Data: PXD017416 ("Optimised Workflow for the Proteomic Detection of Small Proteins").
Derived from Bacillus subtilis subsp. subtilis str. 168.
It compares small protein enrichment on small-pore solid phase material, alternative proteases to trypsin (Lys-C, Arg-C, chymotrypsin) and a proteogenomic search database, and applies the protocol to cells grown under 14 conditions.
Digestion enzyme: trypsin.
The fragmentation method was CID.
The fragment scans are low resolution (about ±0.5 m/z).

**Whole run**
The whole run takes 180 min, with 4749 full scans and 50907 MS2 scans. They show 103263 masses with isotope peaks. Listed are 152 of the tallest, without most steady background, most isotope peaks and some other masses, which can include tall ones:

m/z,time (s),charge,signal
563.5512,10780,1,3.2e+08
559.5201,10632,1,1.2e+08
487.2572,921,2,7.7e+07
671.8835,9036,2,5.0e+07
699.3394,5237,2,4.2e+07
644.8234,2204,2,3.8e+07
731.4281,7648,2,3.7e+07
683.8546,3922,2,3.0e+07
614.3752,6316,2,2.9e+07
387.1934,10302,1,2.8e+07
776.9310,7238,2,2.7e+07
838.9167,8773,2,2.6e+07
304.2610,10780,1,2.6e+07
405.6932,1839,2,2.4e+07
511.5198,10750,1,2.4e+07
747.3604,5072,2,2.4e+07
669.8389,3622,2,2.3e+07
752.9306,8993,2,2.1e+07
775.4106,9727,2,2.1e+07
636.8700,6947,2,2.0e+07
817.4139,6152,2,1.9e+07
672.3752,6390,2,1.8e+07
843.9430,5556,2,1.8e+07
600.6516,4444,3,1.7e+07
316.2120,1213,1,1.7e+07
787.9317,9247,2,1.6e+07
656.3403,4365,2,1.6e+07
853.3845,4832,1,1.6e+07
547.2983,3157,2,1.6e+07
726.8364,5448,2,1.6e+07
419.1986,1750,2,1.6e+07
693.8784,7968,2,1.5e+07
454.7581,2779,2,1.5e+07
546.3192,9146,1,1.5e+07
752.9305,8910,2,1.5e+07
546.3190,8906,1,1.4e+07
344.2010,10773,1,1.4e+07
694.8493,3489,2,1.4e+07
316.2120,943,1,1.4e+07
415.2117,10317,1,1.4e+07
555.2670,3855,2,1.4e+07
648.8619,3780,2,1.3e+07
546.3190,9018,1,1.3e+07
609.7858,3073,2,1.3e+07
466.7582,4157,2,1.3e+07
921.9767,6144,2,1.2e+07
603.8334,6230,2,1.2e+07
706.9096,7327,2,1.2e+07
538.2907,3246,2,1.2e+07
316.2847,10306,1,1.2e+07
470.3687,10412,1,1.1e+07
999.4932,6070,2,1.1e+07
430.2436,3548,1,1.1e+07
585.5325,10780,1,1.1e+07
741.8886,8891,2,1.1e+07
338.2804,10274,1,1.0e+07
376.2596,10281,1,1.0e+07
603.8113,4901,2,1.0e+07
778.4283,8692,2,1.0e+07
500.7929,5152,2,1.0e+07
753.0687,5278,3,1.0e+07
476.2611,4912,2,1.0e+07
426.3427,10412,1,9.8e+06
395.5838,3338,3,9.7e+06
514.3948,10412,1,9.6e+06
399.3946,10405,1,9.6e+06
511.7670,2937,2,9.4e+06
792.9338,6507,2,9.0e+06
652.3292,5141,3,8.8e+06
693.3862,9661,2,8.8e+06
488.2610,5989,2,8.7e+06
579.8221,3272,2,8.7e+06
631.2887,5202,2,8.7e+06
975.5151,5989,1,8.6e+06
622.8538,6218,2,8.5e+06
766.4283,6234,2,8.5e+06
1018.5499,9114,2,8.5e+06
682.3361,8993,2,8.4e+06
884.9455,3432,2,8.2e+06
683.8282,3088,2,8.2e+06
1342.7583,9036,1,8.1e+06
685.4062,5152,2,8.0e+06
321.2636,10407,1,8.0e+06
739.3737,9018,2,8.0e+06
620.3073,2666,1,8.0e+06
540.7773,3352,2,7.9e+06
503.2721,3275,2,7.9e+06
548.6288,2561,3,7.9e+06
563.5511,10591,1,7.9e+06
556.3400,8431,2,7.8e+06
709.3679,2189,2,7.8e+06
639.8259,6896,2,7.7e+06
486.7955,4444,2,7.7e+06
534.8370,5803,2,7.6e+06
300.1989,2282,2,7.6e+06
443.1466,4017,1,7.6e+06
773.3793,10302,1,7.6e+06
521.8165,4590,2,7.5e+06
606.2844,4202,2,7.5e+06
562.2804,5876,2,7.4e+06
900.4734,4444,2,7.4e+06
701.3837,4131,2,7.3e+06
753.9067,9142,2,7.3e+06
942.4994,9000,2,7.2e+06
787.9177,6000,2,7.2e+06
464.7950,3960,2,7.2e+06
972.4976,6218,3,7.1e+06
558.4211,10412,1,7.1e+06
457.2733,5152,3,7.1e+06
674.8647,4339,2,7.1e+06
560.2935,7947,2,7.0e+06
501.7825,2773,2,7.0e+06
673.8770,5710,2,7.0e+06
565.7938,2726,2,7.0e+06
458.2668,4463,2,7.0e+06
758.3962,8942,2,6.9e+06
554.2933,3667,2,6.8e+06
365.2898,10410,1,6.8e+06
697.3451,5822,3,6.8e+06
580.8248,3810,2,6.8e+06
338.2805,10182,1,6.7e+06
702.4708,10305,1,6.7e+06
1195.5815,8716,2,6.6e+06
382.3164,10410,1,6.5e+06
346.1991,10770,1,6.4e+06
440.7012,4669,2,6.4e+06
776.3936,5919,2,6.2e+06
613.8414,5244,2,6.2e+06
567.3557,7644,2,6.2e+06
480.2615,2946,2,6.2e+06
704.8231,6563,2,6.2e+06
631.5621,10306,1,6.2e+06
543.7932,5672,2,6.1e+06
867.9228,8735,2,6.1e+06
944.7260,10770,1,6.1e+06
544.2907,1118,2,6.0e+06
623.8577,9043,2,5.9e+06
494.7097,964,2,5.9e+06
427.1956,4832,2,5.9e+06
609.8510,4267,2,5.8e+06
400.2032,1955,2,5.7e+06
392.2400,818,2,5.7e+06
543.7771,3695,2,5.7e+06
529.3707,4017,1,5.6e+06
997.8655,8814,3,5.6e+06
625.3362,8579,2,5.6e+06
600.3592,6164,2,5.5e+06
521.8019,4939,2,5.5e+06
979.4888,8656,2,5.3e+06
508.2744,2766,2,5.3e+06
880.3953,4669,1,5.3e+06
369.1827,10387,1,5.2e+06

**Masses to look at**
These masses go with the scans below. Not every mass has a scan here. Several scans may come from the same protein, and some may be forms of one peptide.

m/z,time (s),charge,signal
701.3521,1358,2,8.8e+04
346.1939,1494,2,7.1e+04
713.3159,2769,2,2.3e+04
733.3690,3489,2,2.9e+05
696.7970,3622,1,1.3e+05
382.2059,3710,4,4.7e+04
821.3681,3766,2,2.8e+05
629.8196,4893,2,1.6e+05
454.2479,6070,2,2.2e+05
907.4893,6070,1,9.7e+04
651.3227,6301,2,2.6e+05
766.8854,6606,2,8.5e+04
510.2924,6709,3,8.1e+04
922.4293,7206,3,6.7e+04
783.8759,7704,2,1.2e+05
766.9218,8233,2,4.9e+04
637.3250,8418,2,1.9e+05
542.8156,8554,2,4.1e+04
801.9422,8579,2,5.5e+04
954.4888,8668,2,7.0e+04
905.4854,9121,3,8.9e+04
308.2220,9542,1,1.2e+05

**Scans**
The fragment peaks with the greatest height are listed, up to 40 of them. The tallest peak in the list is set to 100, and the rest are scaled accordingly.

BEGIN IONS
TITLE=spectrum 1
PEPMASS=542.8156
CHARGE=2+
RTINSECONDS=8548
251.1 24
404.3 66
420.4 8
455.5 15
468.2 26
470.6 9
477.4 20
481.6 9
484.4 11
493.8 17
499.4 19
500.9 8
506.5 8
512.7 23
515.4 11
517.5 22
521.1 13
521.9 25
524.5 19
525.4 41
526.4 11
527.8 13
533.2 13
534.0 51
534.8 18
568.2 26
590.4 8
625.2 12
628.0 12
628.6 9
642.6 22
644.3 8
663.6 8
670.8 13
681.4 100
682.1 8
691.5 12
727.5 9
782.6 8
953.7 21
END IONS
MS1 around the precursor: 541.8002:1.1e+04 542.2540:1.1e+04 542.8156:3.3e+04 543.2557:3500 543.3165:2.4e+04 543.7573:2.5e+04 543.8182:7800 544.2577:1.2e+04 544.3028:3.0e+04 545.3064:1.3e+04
Plausible peptides:
- DEPIILTK(carb)L, good, 90%
Protein: Methionine aminopeptidase 2 (mapB, O34484)
Assignments:
404.3 y3+
455.5 b4+
499.4 y4-H2O+
517.5 y4+
534.0 parent-H2O++
568.2 b5+
681.4 b6+
782.6 b7+
953.7 b8+

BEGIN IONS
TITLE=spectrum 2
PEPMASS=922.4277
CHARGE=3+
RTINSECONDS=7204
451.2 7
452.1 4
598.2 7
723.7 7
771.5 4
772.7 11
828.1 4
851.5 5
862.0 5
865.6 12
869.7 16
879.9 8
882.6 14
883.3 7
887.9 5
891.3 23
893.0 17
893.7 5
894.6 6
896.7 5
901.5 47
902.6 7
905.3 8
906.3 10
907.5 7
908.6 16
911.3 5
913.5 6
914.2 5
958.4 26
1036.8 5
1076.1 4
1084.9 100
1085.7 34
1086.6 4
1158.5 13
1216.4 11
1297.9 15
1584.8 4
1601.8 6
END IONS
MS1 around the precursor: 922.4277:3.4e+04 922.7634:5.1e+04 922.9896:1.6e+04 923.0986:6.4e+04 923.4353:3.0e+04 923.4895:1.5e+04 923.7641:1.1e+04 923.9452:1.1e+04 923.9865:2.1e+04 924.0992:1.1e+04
Plausible peptides:
- (carb)-EYDFPGVTC(cam)ISVNDEVAHGIPSTSK, tentative, 40%
Protein: Methionine aminopeptidase 2 (mapB, O34484), if the peptide is right
Assignments:
451.2 b3+
598.2 b4+
723.7 y21+++
772.7 y22+++
851.5 b7+
907.5 y17++
958.4 y18++
1084.9 y21++
1158.5 y22++
1216.4 b22++

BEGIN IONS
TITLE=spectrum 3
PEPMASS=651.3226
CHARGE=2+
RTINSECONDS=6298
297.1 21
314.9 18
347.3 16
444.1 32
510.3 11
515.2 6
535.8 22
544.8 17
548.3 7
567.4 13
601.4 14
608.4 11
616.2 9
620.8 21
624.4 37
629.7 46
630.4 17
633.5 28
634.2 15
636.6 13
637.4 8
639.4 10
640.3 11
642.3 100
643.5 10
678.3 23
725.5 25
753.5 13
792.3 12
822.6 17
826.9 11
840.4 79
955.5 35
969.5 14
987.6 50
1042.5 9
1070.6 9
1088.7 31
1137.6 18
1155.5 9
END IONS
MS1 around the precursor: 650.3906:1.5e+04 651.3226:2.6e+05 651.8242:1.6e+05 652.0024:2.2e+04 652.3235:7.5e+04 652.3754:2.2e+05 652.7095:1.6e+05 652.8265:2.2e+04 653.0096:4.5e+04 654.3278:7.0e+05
Plausible peptides:
- (carb)-GITFDTGGYSIK, good, 85%
Protein: Probable cytosol aminopeptidase (pepA, O32106)
Assignments:
347.3 y3+
510.3 y4+
544.8 y10++
567.4 y5+
601.4 y11++
624.4 y6+
642.3 parent-H2O++
678.3 b6+
725.5 y7+
792.3 b8+
840.4 y8+
955.5 b9+
969.5 y9-H2O+
987.6 y9+
1042.5 b10+
1070.6 y10-H2O+
1088.7 y10+
1137.6 b11-H2O+
1155.5 b11+

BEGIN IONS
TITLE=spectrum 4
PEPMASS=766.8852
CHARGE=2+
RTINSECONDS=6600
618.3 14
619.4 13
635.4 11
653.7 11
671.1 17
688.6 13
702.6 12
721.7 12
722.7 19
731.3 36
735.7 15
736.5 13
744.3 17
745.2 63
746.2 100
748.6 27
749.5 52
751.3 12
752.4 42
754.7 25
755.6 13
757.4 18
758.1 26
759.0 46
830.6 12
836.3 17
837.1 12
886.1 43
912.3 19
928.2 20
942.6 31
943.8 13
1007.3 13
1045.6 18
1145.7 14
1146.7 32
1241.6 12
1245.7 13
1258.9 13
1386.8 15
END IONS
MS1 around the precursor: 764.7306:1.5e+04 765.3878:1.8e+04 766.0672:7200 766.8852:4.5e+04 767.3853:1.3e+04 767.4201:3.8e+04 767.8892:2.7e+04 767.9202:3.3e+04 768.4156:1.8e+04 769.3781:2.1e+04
Plausible peptides:
- (carb)-MIVTNDQELEGLK, speculative, 30%
Protein: Methionine aminopeptidase 2 (mapB, O34484), if the peptide is right
Assignments:
688.6 y6+
758.1 parent-H2O++
1045.6 y9+
1146.7 y10+
1245.7 y11+
1386.8 b12+

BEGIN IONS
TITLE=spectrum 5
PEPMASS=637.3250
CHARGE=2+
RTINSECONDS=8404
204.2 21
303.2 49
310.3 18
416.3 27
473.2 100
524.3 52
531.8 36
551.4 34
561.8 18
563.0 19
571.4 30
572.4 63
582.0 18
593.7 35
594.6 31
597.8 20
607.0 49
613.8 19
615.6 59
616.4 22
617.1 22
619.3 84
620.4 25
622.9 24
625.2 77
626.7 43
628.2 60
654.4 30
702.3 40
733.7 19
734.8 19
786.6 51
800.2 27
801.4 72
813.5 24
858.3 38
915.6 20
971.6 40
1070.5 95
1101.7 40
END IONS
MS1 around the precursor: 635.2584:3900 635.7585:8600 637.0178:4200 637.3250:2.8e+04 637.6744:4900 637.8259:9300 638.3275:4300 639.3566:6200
Plausible peptides:
- (carb)-EWEDVVGLVGK, good, 90%
Protein: Probable cytosol aminopeptidase (pepA, O32106)
Assignments:
204.2 y2+
303.2 y3+
416.3 y4+
473.2 y5+
551.4 y10++
572.4 y6+
628.2 parent-H2O++
702.3 b5+
786.6 y8+
801.4 b6+
858.3 b7+
915.6 y9+
971.6 b8+
1070.5 b9+
1101.7 y10+

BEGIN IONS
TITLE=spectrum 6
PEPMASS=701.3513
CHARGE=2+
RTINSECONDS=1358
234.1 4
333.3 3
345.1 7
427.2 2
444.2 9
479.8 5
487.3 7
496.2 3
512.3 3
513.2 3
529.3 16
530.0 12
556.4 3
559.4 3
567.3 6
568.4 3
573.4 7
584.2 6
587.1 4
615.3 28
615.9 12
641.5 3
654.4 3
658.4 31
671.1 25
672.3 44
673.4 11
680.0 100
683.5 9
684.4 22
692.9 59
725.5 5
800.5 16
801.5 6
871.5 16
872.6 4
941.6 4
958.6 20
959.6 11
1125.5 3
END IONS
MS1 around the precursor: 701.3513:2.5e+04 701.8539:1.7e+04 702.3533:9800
Plausible peptides:
- (carb)-EGDVSAKPNQVSK, good, 85%
Protein: Probable cytosol aminopeptidase (pepA, O32106)
Assignments:
234.1 y2+
333.3 y3+
345.1 b3+
444.2 b4+
479.8 y9++
529.3 y10++
584.2 b6-H2O+
615.3 y12++
654.4 y6-H2O+
672.3 y6+
673.4 y6+ isotope
800.5 y7+
801.5 y7+ isotope
871.5 y8+
872.6 y8+ isotope
958.6 y9+
959.6 y9+ isotope

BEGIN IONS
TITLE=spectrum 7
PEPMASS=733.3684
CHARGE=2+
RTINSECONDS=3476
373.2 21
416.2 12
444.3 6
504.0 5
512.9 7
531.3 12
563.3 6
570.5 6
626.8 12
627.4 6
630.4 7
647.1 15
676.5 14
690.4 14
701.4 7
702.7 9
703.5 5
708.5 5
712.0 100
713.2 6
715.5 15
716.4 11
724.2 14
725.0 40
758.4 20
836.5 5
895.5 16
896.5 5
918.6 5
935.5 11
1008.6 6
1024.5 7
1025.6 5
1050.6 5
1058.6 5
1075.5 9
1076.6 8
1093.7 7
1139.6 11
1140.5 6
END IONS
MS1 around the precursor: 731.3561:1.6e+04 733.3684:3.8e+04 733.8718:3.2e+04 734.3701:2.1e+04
Plausible peptides:
- (carb)-AVLDEHGAVSAPEK, good, 85%
Protein: Methionine aminopeptidase 2 (mapB, O34484)
Assignments:
373.2 y3+
444.3 y4+
512.9 y10++
531.3 y5+
570.5 y11++
626.8 y12++
630.4 y6+
676.5 y13++
690.4 b6-H2O+
701.4 y7+
708.5 b6+
724.2 parent-H2O++
758.4 y8+
836.5 b8+
895.5 y9+
896.5 y9+ isotope
935.5 b9+
1024.5 y10+
1025.6 y10+ isotope
1075.5 b11-H2O+
1093.7 b11+
1139.6 y11+
1140.5 y11+ isotope

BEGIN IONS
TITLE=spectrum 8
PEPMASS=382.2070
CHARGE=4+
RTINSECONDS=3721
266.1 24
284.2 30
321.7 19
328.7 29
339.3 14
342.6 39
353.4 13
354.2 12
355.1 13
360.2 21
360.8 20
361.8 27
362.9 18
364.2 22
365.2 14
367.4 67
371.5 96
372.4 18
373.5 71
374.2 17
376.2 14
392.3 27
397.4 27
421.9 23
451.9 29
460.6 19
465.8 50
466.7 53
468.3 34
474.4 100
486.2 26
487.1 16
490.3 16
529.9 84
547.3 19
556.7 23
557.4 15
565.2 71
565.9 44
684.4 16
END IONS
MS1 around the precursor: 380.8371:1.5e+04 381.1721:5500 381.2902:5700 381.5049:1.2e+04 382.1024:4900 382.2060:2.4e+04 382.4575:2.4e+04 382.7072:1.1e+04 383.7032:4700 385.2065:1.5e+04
Plausible peptides:
- (carb)-ERFAHVFQAIHK, tentative, 45%
Protein: Probable cytosol aminopeptidase (pepA, O32106), if the peptide is right
Assignments:
284.2 y2+
342.6 b5++
392.3 b6++
397.4 y3+
421.9 y7++
465.8 b7++
468.3 y4+
490.3 y8++
529.9 b8++
547.3 b4+
565.2 b9++
684.4 b5+

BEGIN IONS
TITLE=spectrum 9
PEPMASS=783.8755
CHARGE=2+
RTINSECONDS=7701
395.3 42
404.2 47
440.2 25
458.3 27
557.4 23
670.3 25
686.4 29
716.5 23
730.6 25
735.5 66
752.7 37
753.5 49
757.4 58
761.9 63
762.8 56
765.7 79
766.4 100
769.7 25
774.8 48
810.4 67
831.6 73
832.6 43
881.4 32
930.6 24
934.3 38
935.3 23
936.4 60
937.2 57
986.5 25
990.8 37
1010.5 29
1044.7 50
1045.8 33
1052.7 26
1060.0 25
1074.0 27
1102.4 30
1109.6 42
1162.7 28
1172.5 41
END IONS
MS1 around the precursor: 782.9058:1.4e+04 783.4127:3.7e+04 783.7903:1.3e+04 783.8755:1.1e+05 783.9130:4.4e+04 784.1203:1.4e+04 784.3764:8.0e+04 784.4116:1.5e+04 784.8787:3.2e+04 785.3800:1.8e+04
Plausible peptides:
- (carb)-AETIVEAGDGWTFK, good, 85%
Protein: Methionine aminopeptidase 2 (mapB, O34484)
Assignments:
395.3 y3+
440.2 b4-H2O+
458.3 b4+
557.4 b5+
686.4 b6+
753.5 y6+
757.4 b7+
774.8 parent-H2O++
810.4 y7+
881.4 y8+
986.5 b10+
1010.5 y9+
1109.6 y10+
1172.5 b11+

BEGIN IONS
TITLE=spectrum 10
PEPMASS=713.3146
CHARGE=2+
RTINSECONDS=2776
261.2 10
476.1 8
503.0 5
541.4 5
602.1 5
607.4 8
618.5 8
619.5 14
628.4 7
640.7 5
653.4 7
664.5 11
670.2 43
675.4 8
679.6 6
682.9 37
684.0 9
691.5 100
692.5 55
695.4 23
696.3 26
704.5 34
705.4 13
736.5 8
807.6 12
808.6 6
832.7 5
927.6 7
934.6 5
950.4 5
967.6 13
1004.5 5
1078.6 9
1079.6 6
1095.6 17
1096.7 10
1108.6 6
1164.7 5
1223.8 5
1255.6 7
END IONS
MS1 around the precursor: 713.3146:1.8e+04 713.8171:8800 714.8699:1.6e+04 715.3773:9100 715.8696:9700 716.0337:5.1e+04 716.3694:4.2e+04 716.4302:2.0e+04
Plausible peptides:
- (cam)-LC(cam)QC(cam)AENAFQK, good, 85%
Protein: Methionine aminopeptidase 2 (mapB, O34484)
Assignments:
607.4 y5+
619.5 b4+
628.4 y10++
704.5 parent-H2O++
736.5 y6+
807.6 y7+
808.6 y7+ isotope
967.6 y8+
1004.5 b8+
1078.6 y9-NH3+
1079.6 y9-NH3+ isotope
1095.6 y9+
1096.7 y9+ isotope
1255.6 y10+

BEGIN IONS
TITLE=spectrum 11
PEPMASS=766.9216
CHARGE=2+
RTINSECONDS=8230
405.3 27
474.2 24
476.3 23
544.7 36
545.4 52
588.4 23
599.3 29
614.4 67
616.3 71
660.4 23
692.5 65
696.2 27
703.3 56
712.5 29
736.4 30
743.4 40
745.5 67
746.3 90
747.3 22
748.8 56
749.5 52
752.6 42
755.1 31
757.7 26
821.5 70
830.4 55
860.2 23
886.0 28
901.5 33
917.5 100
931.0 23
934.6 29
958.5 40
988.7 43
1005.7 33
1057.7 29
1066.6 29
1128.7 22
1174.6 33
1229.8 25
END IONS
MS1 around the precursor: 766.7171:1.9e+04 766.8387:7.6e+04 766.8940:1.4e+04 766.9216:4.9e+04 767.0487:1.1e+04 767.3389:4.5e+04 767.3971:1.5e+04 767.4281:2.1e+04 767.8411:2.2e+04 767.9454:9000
Plausible peptides:
- (carb)-NGTVIALEPFISTK, speculative, 35%
Protein: Methionine aminopeptidase 2 (mapB, O34484), if the peptide is right
Assignments:
599.3 b6+
692.5 y6+
712.5 b7+
757.7 parent-H2O++
821.5 y7+
934.6 y8+
1005.7 y9+

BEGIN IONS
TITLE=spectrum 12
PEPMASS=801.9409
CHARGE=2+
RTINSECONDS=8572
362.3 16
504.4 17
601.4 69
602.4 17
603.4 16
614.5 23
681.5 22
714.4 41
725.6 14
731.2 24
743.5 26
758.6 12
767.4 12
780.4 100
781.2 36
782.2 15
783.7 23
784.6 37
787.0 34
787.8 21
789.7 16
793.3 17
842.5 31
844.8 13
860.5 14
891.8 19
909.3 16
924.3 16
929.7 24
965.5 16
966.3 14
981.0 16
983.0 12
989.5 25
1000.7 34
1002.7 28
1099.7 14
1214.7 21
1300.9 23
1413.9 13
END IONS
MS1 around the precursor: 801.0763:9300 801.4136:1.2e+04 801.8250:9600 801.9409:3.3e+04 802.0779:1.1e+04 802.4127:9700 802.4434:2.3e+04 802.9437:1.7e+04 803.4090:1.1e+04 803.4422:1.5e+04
Plausible peptides:
- (carb)-VVFDVASKIPDELK, good, 85%
Protein: Asparagine synthetase [glutamine-hydrolyzing] 1 (asnB, P54420)
Assignments:
504.4 b4+ or y4+
601.4 y5+
602.4 y5+ isotope
603.4 b5+
681.5 y12++
714.4 y6+
731.2 y13++
743.5 b7-H2O+
793.3 parent-H2O++
842.5 y7+
929.7 y8+
1000.7 y9+
1002.7 b9+
1099.7 b10+ or y10+
1214.7 y11+ or b11+

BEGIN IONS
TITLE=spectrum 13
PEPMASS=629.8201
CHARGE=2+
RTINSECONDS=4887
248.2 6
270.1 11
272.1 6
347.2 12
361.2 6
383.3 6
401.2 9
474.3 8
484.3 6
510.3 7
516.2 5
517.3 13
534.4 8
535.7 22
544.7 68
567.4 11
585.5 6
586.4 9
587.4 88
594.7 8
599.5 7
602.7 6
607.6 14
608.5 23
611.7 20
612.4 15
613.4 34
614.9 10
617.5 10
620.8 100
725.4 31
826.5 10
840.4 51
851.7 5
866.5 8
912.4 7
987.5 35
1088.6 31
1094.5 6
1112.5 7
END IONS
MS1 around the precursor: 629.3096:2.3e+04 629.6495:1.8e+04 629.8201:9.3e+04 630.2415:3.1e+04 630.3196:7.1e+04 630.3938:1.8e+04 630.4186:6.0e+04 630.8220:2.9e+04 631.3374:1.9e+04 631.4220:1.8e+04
Against scan 3, this peptide measures about 43.00 Da lighter. Recurring here: that scan's y3+, y4+, y5+, y7+, y8+, y9+, y10+ and y10++. Shifted by that mass: scan 3's b9+ to 912.4, b11+ to 1112.5.
Plausible peptides:
- GITFDTGGYSIK, firm, 99%
Protein: Probable cytosol aminopeptidase (pepA, O32106)
Assignments:
272.1 b3+
347.2 y3+
401.2 b4-H2O+
510.3 y4+
516.2 b5-H2O+
534.4 b5+
535.7 y10-H2O++
544.7 y10++
567.4 y5+
620.8 parent-H2O++
725.4 y7+
840.4 y8+
912.4 b9+
987.5 y9+
1088.6 y10+
1094.5 b11-H2O+
1112.5 b11+

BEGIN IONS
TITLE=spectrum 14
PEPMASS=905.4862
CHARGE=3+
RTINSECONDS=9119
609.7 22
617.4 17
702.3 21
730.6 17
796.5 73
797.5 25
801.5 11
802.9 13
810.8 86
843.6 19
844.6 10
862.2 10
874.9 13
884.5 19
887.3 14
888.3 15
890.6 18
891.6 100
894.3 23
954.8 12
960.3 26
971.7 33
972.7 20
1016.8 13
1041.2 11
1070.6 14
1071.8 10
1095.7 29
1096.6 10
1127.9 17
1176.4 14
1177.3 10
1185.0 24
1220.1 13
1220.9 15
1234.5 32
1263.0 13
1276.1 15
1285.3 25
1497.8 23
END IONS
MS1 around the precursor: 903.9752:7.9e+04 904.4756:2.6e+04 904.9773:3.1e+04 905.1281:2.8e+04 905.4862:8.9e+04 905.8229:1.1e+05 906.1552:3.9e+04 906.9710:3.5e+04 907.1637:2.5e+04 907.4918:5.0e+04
Plausible peptides:
- (carb)-LELRQLPSDASEDFVQILRNVTK, fair, 75%
Protein: PTS system fructose-specific EIIB component (levE, P26380), if the peptide is right
Assignments:
609.7 y10++
617.4 y5+
730.6 y6+
796.5 b6+
797.5 b6+ isotope
810.8 y14++ or y21+++
843.6 y7+
844.6 y7+ isotope
960.3 y17++
971.7 y8+
972.7 y8+ isotope
1016.8 y18++
1070.6 y9+
1071.8 y9+ isotope
1095.7 b9+
1096.6 b9+ isotope
1127.9 b19++
1185.0 b20++
1234.5 b21++
1497.8 b13+

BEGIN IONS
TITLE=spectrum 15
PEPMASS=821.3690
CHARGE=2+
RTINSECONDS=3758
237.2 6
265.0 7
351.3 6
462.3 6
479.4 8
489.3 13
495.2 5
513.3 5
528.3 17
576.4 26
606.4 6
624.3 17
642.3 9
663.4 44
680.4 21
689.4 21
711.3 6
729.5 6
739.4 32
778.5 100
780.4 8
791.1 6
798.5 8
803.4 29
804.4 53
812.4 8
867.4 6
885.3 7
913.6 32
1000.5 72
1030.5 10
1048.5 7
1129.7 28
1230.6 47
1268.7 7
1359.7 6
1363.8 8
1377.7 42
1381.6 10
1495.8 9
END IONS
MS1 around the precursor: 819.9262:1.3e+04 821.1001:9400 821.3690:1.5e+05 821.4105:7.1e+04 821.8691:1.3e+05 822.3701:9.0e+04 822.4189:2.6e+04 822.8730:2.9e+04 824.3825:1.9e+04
Plausible peptides:
- TYFTESSSYSDINK, firm, 99%
Protein: Asparagine synthetase [glutamine-hydrolyzing] 1 (asnB, P54420)
Assignments:
237.2 a2+
265.0 b2+
489.3 y4+
495.2 b4-H2O+
513.3 b4+
576.4 y5+
624.3 b5-H2O+
642.3 b5+
680.4 y12-H2O++
689.4 y12++
711.3 b6-H2O+
729.5 b6+
739.4 y6+
798.5 b7-H2O+
812.4 parent-H2O++
885.3 b8-H2O+
913.6 y8+
1000.5 y9+
1048.5 b9-H2O+
1129.7 y10+
1230.6 y11+
1268.7 b11+
1359.7 y12-H2O+
1377.7 y12+
1381.6 b12+
1495.8 b13+

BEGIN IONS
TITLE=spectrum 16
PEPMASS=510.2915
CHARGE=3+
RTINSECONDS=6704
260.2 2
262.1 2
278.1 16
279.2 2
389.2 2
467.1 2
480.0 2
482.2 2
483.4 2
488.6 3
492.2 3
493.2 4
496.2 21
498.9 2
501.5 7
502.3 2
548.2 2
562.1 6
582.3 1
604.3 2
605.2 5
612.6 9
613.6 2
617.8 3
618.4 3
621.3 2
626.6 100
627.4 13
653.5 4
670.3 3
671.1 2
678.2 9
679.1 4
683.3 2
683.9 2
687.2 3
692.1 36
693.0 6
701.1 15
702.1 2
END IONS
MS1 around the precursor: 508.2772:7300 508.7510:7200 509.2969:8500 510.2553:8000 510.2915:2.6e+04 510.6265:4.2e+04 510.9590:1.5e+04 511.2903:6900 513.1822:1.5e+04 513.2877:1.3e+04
Plausible peptides:
- (carb)-IGRIVALAREEMK, fair, 80%
Protein: Methionine aminopeptidase 2 (mapB, O34484), if the peptide is right
Assignments:
278.1 y2+
562.1 b10++
626.6 b11++
653.5 b6+
678.2 y12-H2O++ or y12-NH3++
687.2 y12++
692.1 b12++ or y5+

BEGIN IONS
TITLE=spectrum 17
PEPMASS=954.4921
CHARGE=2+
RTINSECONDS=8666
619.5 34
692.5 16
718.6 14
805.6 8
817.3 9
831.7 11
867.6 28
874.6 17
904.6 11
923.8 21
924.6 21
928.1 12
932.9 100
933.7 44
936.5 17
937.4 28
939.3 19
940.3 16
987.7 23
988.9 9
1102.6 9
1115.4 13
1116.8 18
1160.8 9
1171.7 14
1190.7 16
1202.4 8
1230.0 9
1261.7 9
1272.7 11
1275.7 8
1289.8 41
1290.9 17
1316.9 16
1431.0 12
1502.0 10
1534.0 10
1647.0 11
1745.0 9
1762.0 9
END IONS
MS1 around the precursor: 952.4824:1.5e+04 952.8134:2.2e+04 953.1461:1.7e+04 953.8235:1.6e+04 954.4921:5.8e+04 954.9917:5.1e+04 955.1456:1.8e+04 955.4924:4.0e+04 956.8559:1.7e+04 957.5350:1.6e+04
Plausible peptides:
- (carb)-MTMANSLELRVPFLDK, good, 90%
Protein: Asparagine synthetase [glutamine-hydrolyzing] 1 (asnB, P54420)
Assignments:
619.5 y5+
718.6 y6+
817.3 y14++
867.6 y15++
874.6 y7+
987.7 y8+
988.9 y8+ isotope
1116.8 y9+
1190.7 b10+
1230.0 y10+
1261.7 a11+
1272.7 b11-NH3+
1289.8 b11+
1290.9 b11+ isotope
1316.9 y11+
1431.0 y12+
1502.0 y13+
1534.0 b13+
1647.0 b14+
1745.0 b15-NH3+
1762.0 b15+

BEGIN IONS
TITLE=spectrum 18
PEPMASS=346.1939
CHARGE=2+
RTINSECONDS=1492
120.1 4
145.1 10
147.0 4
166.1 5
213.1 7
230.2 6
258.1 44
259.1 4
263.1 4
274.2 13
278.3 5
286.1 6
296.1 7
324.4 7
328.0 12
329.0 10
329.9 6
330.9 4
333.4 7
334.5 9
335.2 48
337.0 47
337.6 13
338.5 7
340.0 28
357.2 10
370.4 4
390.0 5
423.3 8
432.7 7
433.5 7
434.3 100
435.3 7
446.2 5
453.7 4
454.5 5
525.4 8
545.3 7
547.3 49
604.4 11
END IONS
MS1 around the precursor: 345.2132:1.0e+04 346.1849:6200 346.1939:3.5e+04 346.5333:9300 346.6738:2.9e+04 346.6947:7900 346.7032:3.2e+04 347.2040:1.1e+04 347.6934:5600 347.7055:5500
Plausible peptides:
- SGIVGMK, firm, 99%
Protein: Probable cytosol aminopeptidase (pepA, O32106)
Assignments:
145.1 b2+
147.0 y1+
230.2 a3+
258.1 b3+
274.2 y5++
278.3 y2+
335.2 y3+
337.0 parent-H2O++
357.2 b4+
434.3 y4+
435.3 y4+ isotope
545.3 b6+
547.3 y5+
604.4 y6+

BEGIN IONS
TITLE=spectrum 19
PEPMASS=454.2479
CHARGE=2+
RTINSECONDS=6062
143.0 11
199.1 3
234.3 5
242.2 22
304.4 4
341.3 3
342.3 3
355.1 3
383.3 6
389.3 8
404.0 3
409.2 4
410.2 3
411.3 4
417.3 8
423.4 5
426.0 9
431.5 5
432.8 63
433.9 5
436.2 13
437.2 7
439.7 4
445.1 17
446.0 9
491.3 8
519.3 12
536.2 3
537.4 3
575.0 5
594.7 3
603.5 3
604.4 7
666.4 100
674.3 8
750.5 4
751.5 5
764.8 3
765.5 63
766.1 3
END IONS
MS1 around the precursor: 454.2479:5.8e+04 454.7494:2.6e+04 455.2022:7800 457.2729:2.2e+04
Plausible peptides:
- (carb)-VVFDVASK, good, 85%
Protein: Asparagine synthetase [glutamine-hydrolyzing] 1 (asnB, P54420)
Assignments:
143.0 b1+
234.3 y2+
242.2 b2+
383.3 y7++
389.3 b3+
445.1 parent-H2O++
519.3 y5+
666.4 y6+
674.3 b6+
765.5 y7+

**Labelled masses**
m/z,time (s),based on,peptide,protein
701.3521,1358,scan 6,(carb)-EGDVSAKPNQVSK,pepA
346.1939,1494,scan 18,SGIVGMK,pepA
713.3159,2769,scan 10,(cam)-LC(cam)QC(cam)AENAFQK,mapB
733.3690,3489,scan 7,(carb)-AVLDEHGAVSAPEK,mapB
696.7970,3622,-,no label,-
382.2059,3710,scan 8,(carb)-ERFAHVFQAIHK (only a guess),"pepA, if the peptide is right"
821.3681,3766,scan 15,TYFTESSSYSDINK,asnB
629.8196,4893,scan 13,GITFDTGGYSIK,pepA
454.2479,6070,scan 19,(carb)-VVFDVASK,asnB
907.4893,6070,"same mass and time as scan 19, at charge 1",(carb)-VVFDVASK,asnB
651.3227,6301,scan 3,(carb)-GITFDTGGYSIK,pepA
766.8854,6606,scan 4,(carb)-MIVTNDQELEGLK (only a guess),"mapB, if the peptide is right"
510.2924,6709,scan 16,(carb)-IGRIVALAREEMK (uncertain),"mapB, if the peptide is right"
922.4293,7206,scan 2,(carb)-EYDFPGVTC(cam)ISVNDEVAHGIPSTSK (only a guess),"mapB, if the peptide is right"
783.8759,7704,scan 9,(carb)-AETIVEAGDGWTFK,mapB
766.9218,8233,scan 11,(carb)-NGTVIALEPFISTK (only a guess),"mapB, if the peptide is right"
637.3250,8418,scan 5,(carb)-EWEDVVGLVGK,pepA
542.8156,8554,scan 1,DEPIILTK(carb)L,mapB
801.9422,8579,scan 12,(carb)-VVFDVASKIPDELK,asnB
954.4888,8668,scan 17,(carb)-MTMANSLELRVPFLDK,asnB
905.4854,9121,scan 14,(carb)-LELRQLPSDASEDFVQILRNVTK (uncertain),"levE, if the peptide is right"
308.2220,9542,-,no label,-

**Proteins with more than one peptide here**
- Scans 1, 7, 9 and 10: 4 peptides of Methionine aminopeptidase 2 (mapB, O34484). These scans cover residues 45-58, 122-132, 209-222 and 241-249 of its 249 residues. Scans 2, 4, 11 and 16 may belong here too.
- Scans 3, 5, 6, 13 and 18: 4 peptides of Probable cytosol aminopeptidase (pepA, O32106). These scans cover residues 45-57, 251-273 and 276-282 of its 500 residues. Scan 8 may belong here too.
- Scans 12, 15, 17 and 19: 4 peptides of Asparagine synthetase [glutamine-hydrolyzing] 1 (asnB, P54420). These scans cover residues 454-467 and 488-517 of its 632 residues.